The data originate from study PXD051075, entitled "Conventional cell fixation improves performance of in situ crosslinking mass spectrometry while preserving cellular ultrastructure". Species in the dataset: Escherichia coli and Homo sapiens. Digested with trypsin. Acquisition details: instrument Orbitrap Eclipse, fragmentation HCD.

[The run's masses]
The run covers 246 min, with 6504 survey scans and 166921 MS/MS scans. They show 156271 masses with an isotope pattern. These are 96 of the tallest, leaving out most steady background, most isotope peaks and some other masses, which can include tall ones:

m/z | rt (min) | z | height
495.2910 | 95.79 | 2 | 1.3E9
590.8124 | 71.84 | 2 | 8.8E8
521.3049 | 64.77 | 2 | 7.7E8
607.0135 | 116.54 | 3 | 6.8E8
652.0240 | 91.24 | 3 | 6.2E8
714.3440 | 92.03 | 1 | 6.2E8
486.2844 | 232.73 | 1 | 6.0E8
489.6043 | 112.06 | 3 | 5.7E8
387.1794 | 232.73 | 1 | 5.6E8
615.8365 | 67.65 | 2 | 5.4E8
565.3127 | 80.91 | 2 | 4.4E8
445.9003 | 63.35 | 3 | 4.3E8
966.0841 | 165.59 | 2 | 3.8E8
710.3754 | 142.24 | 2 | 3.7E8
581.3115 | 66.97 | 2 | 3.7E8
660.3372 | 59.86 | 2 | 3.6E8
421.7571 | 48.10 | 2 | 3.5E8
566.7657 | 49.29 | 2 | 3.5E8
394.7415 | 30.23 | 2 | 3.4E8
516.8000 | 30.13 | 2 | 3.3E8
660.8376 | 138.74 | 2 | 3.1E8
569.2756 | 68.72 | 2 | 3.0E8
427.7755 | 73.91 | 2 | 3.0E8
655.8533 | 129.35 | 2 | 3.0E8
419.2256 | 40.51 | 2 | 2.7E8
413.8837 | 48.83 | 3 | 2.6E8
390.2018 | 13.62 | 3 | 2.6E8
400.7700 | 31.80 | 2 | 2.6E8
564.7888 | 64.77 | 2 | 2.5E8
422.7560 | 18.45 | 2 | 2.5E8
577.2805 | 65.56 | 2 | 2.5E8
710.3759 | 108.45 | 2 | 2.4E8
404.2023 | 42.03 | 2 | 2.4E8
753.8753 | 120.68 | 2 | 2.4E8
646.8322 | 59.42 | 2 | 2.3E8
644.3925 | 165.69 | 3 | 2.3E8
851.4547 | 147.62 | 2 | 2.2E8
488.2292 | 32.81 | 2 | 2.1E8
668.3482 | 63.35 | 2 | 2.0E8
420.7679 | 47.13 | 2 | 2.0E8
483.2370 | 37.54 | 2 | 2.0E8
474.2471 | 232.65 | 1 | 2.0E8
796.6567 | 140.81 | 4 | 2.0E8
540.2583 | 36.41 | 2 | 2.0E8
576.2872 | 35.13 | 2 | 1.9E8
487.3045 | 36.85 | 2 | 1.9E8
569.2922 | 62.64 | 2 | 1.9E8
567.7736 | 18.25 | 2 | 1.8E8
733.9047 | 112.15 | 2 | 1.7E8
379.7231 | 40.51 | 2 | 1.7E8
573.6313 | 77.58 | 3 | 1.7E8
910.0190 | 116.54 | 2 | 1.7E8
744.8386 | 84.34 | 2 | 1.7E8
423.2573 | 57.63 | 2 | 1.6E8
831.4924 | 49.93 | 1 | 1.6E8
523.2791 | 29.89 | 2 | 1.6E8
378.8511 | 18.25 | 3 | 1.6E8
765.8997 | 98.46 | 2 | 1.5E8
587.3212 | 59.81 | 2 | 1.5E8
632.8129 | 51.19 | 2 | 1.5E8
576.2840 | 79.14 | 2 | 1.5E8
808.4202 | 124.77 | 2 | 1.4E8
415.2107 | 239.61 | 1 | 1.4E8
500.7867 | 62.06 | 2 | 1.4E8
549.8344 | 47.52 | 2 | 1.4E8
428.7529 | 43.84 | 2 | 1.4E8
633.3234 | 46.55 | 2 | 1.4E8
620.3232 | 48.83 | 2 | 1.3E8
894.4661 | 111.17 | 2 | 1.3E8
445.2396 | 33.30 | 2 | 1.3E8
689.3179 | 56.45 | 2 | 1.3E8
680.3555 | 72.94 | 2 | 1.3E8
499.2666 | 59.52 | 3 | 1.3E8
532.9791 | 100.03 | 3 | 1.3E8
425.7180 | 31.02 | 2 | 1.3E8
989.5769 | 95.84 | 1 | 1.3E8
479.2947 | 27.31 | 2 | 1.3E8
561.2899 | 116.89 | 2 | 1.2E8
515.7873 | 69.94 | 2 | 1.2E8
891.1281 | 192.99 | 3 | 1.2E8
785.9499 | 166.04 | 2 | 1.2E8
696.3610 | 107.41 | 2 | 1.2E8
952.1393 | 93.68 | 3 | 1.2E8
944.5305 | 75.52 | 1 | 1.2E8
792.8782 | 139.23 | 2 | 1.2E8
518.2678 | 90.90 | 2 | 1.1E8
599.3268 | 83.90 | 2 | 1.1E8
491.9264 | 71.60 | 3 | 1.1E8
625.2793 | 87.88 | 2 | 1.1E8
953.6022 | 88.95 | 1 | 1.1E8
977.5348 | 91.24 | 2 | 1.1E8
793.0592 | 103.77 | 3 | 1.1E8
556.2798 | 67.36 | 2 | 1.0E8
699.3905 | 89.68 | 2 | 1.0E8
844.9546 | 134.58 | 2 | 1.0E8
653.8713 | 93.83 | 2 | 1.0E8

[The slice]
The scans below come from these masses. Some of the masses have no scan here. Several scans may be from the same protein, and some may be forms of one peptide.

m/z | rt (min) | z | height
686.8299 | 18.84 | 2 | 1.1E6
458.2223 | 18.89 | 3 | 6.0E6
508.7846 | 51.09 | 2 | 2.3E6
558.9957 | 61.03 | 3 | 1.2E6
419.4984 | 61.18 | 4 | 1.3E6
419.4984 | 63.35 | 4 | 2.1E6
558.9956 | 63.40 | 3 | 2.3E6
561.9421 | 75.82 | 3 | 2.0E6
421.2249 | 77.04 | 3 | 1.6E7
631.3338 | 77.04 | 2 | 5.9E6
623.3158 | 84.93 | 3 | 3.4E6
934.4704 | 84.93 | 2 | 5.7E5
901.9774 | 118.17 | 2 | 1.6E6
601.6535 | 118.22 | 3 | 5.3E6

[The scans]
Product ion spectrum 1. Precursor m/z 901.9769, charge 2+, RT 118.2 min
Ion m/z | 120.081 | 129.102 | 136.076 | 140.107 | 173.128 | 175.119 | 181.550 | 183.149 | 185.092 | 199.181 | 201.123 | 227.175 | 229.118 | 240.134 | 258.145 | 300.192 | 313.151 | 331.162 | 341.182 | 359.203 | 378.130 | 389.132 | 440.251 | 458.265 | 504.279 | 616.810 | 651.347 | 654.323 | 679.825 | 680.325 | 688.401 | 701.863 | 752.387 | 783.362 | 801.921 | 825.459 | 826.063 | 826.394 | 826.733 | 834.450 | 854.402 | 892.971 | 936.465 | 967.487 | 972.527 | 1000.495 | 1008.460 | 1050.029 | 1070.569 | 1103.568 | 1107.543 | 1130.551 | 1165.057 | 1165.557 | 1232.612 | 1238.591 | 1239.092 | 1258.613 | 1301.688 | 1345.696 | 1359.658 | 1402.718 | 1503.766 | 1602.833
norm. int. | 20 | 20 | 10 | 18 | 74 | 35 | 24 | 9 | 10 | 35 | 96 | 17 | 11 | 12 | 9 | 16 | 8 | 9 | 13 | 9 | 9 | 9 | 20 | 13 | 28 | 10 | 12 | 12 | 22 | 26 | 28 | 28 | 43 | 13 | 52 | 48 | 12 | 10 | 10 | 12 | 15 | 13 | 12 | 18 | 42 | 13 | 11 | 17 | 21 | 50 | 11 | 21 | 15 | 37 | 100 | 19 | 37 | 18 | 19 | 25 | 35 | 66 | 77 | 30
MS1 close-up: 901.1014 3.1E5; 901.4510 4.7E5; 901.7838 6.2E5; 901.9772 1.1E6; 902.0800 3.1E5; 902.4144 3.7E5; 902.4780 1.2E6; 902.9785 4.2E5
Peptide: TVVTGIEMFHK(prop)SLER [0.90]
Peaks accounted for:
120.081: immonium F
173.128: a2
175.119: y1
201.123: b2
240.134: VTG-18 internal
258.145: VTG internal
300.192: b3
440.251: b5-18
458.265: b5
504.279: y4
616.810: y9^2
688.401: y5
701.863: y11^2
752.387: y12^2
801.921: y13^2
825.459: y6
892.971: parent-18^2
972.527: y7
1103.568: y8
1232.612: y9
1345.696: y10
1402.718: y11
1503.766: y12
1602.833: y13

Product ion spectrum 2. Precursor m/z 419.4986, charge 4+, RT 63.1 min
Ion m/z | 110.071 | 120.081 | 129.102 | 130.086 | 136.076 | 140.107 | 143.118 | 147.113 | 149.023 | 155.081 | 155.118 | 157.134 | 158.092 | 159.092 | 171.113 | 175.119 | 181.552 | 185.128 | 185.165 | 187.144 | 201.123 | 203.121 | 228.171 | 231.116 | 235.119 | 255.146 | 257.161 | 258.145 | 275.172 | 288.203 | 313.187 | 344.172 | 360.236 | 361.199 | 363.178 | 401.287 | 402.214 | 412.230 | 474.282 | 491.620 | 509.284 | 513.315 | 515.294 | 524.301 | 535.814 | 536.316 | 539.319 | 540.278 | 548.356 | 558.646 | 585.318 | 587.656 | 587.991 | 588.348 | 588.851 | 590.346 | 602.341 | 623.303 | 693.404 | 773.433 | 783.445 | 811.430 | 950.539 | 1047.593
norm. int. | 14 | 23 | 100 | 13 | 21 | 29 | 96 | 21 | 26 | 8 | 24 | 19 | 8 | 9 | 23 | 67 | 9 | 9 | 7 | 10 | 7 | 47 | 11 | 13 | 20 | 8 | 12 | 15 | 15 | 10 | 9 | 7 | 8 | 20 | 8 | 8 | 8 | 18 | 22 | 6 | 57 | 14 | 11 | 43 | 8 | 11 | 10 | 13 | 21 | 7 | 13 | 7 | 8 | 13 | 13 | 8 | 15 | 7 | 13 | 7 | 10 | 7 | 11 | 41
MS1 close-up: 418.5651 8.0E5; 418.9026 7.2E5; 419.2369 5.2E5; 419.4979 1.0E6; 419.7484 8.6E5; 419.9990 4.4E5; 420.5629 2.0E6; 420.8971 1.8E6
Peptide: GLVMVKPGSIK(prop)PHQK [0.90]
Peaks accounted for:
110.071: immonium H
129.102: y1-18
130.086: y1-17
143.118: a2
147.113: y1
171.113: b2
255.146: y4^2
257.161: y2-18
258.145: y2-17
275.172: y2
363.178: PHQ internal
412.230: y3
509.284: y4
515.294: y9-18^2
524.301: y9^2
539.319: PGSIK(prop) internal
588.348: y10^2
588.851: y10^2 isotope
693.404: y5
950.539: y8
1047.593: y9

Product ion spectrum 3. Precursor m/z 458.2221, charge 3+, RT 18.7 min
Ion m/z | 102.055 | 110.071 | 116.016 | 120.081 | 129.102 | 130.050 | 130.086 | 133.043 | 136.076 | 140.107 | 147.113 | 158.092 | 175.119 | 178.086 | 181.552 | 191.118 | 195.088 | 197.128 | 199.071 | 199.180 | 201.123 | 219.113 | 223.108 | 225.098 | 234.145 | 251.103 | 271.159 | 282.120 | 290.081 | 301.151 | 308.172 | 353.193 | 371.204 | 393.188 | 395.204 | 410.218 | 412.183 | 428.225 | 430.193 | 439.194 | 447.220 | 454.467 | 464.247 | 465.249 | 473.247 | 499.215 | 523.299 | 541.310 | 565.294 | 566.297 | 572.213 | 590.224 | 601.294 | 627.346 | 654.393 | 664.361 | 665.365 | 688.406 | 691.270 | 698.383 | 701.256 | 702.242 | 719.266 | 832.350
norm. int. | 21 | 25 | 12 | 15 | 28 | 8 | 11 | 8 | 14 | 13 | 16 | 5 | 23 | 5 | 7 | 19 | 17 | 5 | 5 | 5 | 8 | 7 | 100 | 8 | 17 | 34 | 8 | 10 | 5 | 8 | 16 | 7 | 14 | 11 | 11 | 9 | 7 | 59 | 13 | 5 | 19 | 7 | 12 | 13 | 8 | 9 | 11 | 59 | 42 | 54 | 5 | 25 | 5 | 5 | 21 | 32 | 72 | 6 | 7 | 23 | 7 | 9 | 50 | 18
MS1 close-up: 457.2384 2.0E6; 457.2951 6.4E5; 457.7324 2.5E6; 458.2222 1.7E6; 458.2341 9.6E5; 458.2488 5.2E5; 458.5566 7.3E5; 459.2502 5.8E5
Peptide: KGDEC(cam)ELLGHSK [0.99]
Peaks accounted for:
102.055: immonium E
110.071: immonium H
129.102: y1-18
130.086: y1-17
133.043: immonium C(cam)
147.113: y1
234.145: y2
271.159: y5^2
282.120: GHS internal
301.151: b3
308.172: LGH internal
353.193: y3-18
371.204: y3
395.204: LGHS internal
410.218: y4-18
412.183: b4-18
428.225: y4
430.193: b4
523.299: y5-18
541.310: y5
572.213: b5-18
590.224: b5
654.393: y6
691.270: a6
701.256: b6-18
702.242: b6-17
719.266: b6
832.350: b7

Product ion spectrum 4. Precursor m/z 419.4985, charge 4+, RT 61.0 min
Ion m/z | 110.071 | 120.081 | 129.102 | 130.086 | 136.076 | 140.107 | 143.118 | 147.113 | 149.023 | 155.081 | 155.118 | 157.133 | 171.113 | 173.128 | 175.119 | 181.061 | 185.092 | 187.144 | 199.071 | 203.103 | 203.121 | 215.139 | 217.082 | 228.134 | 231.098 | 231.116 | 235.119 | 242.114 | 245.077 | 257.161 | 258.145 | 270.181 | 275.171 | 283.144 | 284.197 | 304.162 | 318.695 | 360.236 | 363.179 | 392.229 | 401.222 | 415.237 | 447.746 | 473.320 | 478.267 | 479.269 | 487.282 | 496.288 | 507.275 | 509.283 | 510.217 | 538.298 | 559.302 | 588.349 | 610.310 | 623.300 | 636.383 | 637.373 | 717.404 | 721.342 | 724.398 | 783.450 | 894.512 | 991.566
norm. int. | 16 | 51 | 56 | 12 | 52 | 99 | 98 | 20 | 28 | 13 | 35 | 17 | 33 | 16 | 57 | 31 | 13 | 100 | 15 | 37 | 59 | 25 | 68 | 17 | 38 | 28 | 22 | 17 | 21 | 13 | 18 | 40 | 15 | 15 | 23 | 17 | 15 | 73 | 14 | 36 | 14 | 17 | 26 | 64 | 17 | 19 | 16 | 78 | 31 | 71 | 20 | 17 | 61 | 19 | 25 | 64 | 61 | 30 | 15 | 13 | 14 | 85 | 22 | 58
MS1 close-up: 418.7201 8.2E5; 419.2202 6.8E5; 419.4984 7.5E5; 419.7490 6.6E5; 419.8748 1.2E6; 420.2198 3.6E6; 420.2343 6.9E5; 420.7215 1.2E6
Same precursor as scan 2, but 2 min earlier. A modification may sit on another residue here, which would move the fragments between the two sites. Recurring here: that scan's b2, y1, y2, y4 and y10^2.
Peptide: GLVMVK(prop)PGSIKPHQK [0.90]
Peaks accounted for:
110.071: immonium H
129.102: y1-18
130.086: y1-17
143.118: a2
147.113: y1
171.113: b2
242.114: PGS internal
257.161: y2-18
258.145: y2-17
270.181: b3
275.171: y2
363.179: PHQ internal
401.222: b4
415.237: parent-17^4
487.282: y9-18^2
496.288: y9^2
509.283: y4
588.349: y10^2
637.373: y5
894.512: y8
991.566: y9

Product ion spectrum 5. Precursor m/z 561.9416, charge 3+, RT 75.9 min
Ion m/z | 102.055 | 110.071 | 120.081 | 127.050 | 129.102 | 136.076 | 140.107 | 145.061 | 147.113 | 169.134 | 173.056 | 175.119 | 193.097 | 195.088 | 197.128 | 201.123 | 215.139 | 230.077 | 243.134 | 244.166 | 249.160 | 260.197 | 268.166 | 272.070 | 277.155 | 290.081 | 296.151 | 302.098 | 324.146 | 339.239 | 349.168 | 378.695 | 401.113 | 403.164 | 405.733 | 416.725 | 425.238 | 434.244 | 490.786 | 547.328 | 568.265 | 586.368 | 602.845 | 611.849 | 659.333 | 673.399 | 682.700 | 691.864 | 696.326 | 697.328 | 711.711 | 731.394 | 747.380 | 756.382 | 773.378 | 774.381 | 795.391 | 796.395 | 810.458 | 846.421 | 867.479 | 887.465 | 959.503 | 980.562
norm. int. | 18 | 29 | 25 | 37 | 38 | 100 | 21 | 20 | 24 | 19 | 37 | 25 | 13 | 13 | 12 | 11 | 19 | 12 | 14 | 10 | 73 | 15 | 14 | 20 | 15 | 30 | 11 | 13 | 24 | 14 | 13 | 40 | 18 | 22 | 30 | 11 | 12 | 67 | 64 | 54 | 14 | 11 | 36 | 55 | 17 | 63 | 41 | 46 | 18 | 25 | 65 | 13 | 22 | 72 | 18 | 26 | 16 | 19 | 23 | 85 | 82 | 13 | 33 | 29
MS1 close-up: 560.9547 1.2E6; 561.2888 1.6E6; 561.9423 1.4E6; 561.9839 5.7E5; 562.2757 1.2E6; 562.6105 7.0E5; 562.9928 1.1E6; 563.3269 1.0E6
Peptide: GDEC(cam)ELLGHSK(prop)NIR [0.70]
Peaks accounted for:
102.055: immonium E
110.071: immonium H
145.061: a2
173.056: b2
175.119: y1
195.088: GH internal
215.139: EL-28 internal
243.134: EL internal
272.070: EC(cam)-18 internal
290.081: EC(cam) internal
302.098: b3
403.164: C(cam)EL internal
405.733: y6^2
425.238: y7-18^2
434.244: y7^2
490.786: y8^2
547.328: y9^2
586.368: y4
602.845: y10-18^2
611.849: y10^2
673.399: y5
691.864: y11^2
747.380: y12-18^2
756.382: y12^2
810.458: y6
867.479: y7
980.562: y8

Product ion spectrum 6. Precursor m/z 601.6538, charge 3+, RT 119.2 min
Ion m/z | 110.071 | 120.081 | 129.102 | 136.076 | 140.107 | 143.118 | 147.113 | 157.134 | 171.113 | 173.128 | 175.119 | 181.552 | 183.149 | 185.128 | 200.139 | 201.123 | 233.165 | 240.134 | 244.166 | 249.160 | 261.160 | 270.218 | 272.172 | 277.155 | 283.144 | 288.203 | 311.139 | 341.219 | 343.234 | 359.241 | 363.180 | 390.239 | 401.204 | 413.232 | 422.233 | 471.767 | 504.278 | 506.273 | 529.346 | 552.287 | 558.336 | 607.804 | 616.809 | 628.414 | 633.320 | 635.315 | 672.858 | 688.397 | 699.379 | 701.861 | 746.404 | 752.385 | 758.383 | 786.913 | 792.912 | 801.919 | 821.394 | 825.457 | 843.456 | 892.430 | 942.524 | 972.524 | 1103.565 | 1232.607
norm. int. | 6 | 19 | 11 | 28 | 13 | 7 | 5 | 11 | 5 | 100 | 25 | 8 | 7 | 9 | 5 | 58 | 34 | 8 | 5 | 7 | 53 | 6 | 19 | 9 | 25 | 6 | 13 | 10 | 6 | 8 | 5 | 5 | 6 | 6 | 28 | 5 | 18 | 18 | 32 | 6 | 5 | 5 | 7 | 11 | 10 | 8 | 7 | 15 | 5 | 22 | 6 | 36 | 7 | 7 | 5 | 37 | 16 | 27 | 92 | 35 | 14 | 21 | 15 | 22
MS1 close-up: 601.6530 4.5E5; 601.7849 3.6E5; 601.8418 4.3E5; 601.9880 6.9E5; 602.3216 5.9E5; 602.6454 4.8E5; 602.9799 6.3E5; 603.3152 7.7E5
Same neutral mass as scan 1, at another charge. Shared peaks include scan 1's y6, y7, y8, y9, y9^2, y11^2, y12^2 and y13^2.
Peptide: TVVTGIEMFHK(prop)SLER [0.90]
Peaks accounted for:
110.071: immonium H
120.081: immonium F
143.118: GI-28 internal
171.113: GI internal
173.128: a2
175.119: y1
201.123: b2
401.204: TGIE internal
413.232: y6^2
504.278: y4
552.287: y8^2
607.804: y9-18^2
616.809: y9^2
688.397: y5
701.861: y11^2
752.385: y12^2
792.912: y13-18^2
801.919: y13^2
825.457: y6
972.524: y7
1103.565: y8
1232.607: y9

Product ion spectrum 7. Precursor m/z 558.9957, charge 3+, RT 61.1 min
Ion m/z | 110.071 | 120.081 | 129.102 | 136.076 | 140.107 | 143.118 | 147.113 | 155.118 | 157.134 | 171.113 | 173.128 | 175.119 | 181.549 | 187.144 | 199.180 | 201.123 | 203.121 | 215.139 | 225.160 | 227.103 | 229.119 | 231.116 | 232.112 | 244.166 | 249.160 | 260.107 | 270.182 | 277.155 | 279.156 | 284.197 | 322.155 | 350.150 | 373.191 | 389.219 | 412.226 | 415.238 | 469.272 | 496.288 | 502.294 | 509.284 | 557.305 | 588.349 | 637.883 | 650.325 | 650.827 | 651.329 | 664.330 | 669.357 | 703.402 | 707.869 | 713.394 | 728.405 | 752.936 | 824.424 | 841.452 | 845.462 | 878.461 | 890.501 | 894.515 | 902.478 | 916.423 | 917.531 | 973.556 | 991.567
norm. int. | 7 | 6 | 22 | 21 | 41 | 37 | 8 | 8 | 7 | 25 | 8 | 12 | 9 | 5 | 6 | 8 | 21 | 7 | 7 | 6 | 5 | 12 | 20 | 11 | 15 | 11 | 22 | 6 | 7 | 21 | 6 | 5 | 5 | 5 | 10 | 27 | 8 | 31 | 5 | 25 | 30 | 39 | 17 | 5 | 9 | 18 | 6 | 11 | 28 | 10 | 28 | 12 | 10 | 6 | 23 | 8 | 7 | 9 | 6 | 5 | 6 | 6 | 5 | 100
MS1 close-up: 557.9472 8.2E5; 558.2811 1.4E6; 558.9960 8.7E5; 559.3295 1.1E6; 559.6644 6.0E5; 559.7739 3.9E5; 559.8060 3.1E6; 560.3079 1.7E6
Same neutral mass as scan 2, at another charge, but 2 min earlier. A modification may sit on another residue here, which would move the fragments between the two sites. Recurring here: that scan's b2, y1, y3, y4 and y10^2.
Peptide: GLVMVK(prop)PGSIKPHQK [0.90]
Peaks accounted for:
110.071: immonium H
129.102: y1-18
143.118: a2
147.113: y1
171.113: b2
270.182: b3
412.226: y3
415.238: MVK(prop) internal
469.272: y12^3
496.288: y9^2
502.294: y13^3
509.284: y4
588.349: y10^2
637.883: y11^2
703.402: y12^2
752.936: y13^2
894.515: y8
973.556: y9-18
991.567: y9

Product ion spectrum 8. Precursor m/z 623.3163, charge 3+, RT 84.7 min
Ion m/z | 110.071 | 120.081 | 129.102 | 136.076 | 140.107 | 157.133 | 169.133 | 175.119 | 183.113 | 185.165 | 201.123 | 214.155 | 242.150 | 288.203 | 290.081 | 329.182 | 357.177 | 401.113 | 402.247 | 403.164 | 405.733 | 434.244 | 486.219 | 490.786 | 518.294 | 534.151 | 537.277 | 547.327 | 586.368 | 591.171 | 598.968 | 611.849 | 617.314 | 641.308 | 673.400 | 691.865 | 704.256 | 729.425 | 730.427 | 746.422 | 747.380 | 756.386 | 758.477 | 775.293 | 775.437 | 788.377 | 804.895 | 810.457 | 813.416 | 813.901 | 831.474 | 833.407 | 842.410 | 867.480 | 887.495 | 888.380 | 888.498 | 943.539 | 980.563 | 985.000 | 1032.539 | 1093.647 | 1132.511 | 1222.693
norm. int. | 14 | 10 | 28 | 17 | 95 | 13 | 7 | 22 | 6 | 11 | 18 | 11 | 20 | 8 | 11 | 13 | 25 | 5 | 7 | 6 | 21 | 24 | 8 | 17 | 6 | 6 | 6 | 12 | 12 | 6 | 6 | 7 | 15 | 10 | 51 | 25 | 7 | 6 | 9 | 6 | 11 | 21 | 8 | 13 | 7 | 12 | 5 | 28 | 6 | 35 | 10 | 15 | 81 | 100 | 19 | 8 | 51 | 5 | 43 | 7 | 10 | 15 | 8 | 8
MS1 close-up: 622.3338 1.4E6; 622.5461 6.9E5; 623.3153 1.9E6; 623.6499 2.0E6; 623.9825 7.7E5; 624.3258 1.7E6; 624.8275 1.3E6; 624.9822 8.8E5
Peptide: K(prop)GDEC(cam)ELLGHSK(prop)NIR [0.80]; else (prop)-KGDEC(cam)ELLGHSK(prop)NIR [0.10]
Too few site-determining ions to place the modification firmly.
Peaks accounted for, assuming the first:
110.071: immonium H
157.133: a1
175.119: y1
214.155: a2
242.150: b2
288.203: y2
290.081: EC(cam) internal
329.182: a3
357.177: b3
402.247: y3
403.164: C(cam)EL internal
405.733: y6^2
434.244: y7^2
486.219: b4
490.786: y8^2
534.151: DEC(cam)E internal
547.327: y9^2
586.368: y4
611.849: y10^2
617.314: parent-18^3
673.400: y5
691.865: y11^2
747.380: y12-18^2
756.386: y12^2
775.293: b6
804.895: y13-18^2
810.457: y6
813.901: y13^2
833.407: y14-18^2
842.410: y14^2
867.480: y7
888.380: b7
980.563: y8
1093.647: y9
1222.693: y10

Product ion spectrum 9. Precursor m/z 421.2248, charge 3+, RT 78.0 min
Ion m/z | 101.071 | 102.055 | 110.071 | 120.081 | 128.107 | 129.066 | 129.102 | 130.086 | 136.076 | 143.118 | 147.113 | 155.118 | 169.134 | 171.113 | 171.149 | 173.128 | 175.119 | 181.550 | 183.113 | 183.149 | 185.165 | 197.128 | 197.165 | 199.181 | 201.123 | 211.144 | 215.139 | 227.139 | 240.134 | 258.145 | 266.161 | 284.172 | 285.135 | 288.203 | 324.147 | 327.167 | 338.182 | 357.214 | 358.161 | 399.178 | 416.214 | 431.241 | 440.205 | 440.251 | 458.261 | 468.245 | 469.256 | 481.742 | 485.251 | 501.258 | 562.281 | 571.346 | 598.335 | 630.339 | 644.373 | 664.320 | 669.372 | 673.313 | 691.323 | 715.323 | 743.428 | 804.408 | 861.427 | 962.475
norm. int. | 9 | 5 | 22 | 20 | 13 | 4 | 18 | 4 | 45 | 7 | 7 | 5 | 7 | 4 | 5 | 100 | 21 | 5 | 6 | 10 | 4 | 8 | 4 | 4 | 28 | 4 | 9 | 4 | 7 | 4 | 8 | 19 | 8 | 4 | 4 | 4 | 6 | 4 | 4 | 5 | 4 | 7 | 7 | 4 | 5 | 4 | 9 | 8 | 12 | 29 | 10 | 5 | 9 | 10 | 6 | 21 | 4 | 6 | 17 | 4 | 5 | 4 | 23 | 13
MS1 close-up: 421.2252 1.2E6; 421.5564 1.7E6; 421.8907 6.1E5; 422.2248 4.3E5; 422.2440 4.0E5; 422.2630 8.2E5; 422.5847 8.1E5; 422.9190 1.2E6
Against scan 1, the neutral mass is about 541.29 Da lighter. The peaks in common include that scan's b2 and b5. Moved by the same mass: that scan's y5 to 147.113 (y1 here), y6 to 284.172 (y2 here), y7 to 431.241 (y3 here), y8 to 562.281 (y4 here), y9 to 691.323 (y5 here).
Peptide: TVVTGIEMFHK [0.99]
Peaks accounted for:
102.055: immonium E
110.071: immonium H
120.081: immonium F
129.102: y1-18
130.086: y1-17
143.118: GI-28 internal
147.113: y1
171.113: GI internal
173.128: a2
183.113: b2-18
201.123: b2
240.134: VTG-18 internal
258.145: VTG internal
266.161: y2-18
284.172: y2
285.135: FH internal
357.214: VVTG internal
431.241: y3
440.251: b5-18
458.261: b5
481.742: y8^2
562.281: y4
571.346: b6
673.313: y5-18
691.323: y5
804.408: y6
861.427: y7
962.475: y8

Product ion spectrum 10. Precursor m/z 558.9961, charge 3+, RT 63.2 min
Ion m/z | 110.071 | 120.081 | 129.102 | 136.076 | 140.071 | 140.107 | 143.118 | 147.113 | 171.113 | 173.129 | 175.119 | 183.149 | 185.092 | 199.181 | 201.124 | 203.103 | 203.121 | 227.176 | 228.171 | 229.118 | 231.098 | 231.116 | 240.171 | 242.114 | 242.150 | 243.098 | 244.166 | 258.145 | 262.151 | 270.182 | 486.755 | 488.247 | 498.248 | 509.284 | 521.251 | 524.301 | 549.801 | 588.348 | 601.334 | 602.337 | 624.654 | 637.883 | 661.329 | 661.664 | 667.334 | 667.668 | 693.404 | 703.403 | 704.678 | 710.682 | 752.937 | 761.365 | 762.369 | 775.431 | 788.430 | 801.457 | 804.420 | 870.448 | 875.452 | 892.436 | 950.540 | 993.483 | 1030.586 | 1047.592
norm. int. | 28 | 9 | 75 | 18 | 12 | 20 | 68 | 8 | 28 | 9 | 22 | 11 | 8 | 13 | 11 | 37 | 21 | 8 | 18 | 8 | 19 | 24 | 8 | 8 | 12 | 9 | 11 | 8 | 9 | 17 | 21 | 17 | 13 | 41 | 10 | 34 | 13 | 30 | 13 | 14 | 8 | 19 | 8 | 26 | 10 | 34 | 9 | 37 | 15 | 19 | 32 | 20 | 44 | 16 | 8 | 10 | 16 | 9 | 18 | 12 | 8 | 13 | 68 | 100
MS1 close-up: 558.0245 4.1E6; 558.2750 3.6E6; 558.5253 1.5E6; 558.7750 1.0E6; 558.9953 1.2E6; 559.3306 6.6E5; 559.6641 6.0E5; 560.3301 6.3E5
Same neutral mass as scan 2, at another charge and at about the same time. Recurring here: that scan's b2, y1, y4, y5, y8, y9, y9^2 and y10^2.
Peptide: GLVMVKPGSIK(prop)PHQK [0.90]
Peaks accounted for:
110.071: immonium H
129.102: y1-18
143.118: a2
147.113: y1
171.113: b2
173.129: SI-28 internal
201.124: SI internal
203.121: VM-28 internal
228.171: VK internal
231.116: VM internal
242.114: PGS internal
258.145: y2-17
270.182: b3
509.284: y4
524.301: y9^2
588.348: y10^2
637.883: y11^2
693.404: y5
703.403: y12^2
752.937: y13^2
950.540: y8
1047.592: y9

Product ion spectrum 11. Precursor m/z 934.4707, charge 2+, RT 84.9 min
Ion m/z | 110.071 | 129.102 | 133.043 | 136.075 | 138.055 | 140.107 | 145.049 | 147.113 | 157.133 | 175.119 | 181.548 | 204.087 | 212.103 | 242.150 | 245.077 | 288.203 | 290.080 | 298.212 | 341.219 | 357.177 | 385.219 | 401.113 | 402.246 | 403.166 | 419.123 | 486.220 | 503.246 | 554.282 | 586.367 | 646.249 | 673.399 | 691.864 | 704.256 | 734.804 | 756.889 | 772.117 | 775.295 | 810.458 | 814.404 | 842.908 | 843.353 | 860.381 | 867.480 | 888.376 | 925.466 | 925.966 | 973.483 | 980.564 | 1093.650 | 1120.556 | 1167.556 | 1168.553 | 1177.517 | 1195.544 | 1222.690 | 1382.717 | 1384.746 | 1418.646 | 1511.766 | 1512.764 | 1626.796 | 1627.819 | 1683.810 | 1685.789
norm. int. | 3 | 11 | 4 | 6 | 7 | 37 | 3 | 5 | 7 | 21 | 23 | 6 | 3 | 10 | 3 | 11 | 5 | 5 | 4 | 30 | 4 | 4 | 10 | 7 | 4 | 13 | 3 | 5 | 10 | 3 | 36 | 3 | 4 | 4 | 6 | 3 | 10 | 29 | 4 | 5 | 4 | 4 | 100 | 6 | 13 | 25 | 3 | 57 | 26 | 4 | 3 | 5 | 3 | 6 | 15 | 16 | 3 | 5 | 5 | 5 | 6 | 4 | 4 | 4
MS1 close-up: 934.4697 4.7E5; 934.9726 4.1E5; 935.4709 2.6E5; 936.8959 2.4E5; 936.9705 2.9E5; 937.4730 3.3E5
Peptide: K(prop)GDEC(cam)ELLGHSK(prop)NIR [0.55]; else (prop)-KGDEC(cam)ELLGHSK(prop)NIR [0.30]
Too few site-determining ions to place the modification firmly.
Peaks accounted for, assuming the first:
110.071: immonium H
133.043: immonium C(cam)
157.133: a1
175.119: y1
242.150: b2
245.077: DE internal
288.203: y2
290.080: EC(cam) internal
357.177: b3
385.219: y3-17
401.113: EC(cam)E-18 internal
402.246: y3
403.166: C(cam)EL internal
419.123: EC(cam)E internal
486.220: b4
586.367: y4
646.249: b5
673.399: y5
691.864: y11^2
775.295: b6
810.458: y6
860.381: a7
867.480: y7
888.376: b7
925.466: parent-18^2
925.966: parent-17^2
980.564: y8
1093.650: y9
1195.544: b10
1222.690: y10
1382.717: y11
1511.766: y12
1512.764: y12 isotope
1626.796: y13
1683.810: y14

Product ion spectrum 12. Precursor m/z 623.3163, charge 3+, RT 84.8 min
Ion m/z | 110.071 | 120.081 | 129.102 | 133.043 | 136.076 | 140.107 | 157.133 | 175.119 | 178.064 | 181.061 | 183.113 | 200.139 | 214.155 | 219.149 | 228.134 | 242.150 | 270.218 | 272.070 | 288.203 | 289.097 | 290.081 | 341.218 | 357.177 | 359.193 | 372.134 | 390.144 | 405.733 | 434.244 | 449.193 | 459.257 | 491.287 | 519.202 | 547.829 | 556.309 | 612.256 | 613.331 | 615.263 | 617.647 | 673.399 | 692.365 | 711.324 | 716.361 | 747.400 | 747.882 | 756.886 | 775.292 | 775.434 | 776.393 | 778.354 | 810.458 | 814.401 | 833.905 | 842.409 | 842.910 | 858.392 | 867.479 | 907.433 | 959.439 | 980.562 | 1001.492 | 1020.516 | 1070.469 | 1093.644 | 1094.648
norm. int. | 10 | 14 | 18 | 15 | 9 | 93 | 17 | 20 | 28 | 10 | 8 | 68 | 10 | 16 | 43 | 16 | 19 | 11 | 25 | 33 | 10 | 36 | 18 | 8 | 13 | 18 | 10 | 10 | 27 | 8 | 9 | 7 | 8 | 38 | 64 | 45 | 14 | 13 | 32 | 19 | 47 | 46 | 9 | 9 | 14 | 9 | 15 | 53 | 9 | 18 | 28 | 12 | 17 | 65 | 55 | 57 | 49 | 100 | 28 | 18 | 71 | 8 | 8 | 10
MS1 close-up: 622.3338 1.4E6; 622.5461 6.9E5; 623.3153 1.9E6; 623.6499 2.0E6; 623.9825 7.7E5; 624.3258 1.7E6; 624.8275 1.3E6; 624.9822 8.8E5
Peptide: K(prop)GDEC(cam)ELLGHSK(prop)NIR [0.85]
Peaks accounted for:
110.071: immonium H
133.043: immonium C(cam)
157.133: a1
175.119: y1
214.155: a2
242.150: b2
288.203: y2
357.177: b3
405.733: y6^2
434.244: y7^2
673.399: y5
775.292: b6
810.458: y6
842.409: y14^2
867.479: y7
980.562: y8
1093.644: y9
1094.648: y9 isotope

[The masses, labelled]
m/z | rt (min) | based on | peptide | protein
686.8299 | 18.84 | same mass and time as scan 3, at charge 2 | KGDEC(cam)ELLGHSK | TUFM
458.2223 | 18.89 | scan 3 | KGDEC(cam)ELLGHSK | TUFM
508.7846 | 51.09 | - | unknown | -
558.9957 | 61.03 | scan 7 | GLVMVK(prop)PGSIKPHQK | TUFM
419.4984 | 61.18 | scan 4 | GLVMVK(prop)PGSIKPHQK | TUFM
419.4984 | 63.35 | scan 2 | GLVMVKPGSIK(prop)PHQK | TUFM
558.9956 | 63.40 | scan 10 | GLVMVKPGSIK(prop)PHQK | TUFM
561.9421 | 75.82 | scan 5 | GDEC(cam)ELLGHSK(prop)NIR (uncertain) | TUFM, if the peptide is right
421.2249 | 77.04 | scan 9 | TVVTGIEMFHK | TUFM
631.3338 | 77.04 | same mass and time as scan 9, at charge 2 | TVVTGIEMFHK | TUFM
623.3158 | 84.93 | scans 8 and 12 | K(prop)GDEC(cam)ELLGHSK(prop)NIR | TUFM
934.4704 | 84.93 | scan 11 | K(prop)GDEC(cam)ELLGHSK(prop)NIR (site uncertain) | TUFM
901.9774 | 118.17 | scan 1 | TVVTGIEMFHK(prop)SLER | TUFM
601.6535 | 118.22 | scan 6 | TVVTGIEMFHK(prop)SLER | TUFM

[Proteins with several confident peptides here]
- Scans 1, 2, 3, 4, 6, 7, 8, 9, 10, 11 and 12: 5 peptides of Elongation factor Tu, mitochondrial (TUFM, P49411). These scans cover residues 289-318 and 340-354 of its 455 residues. Scan 5 may belong here too.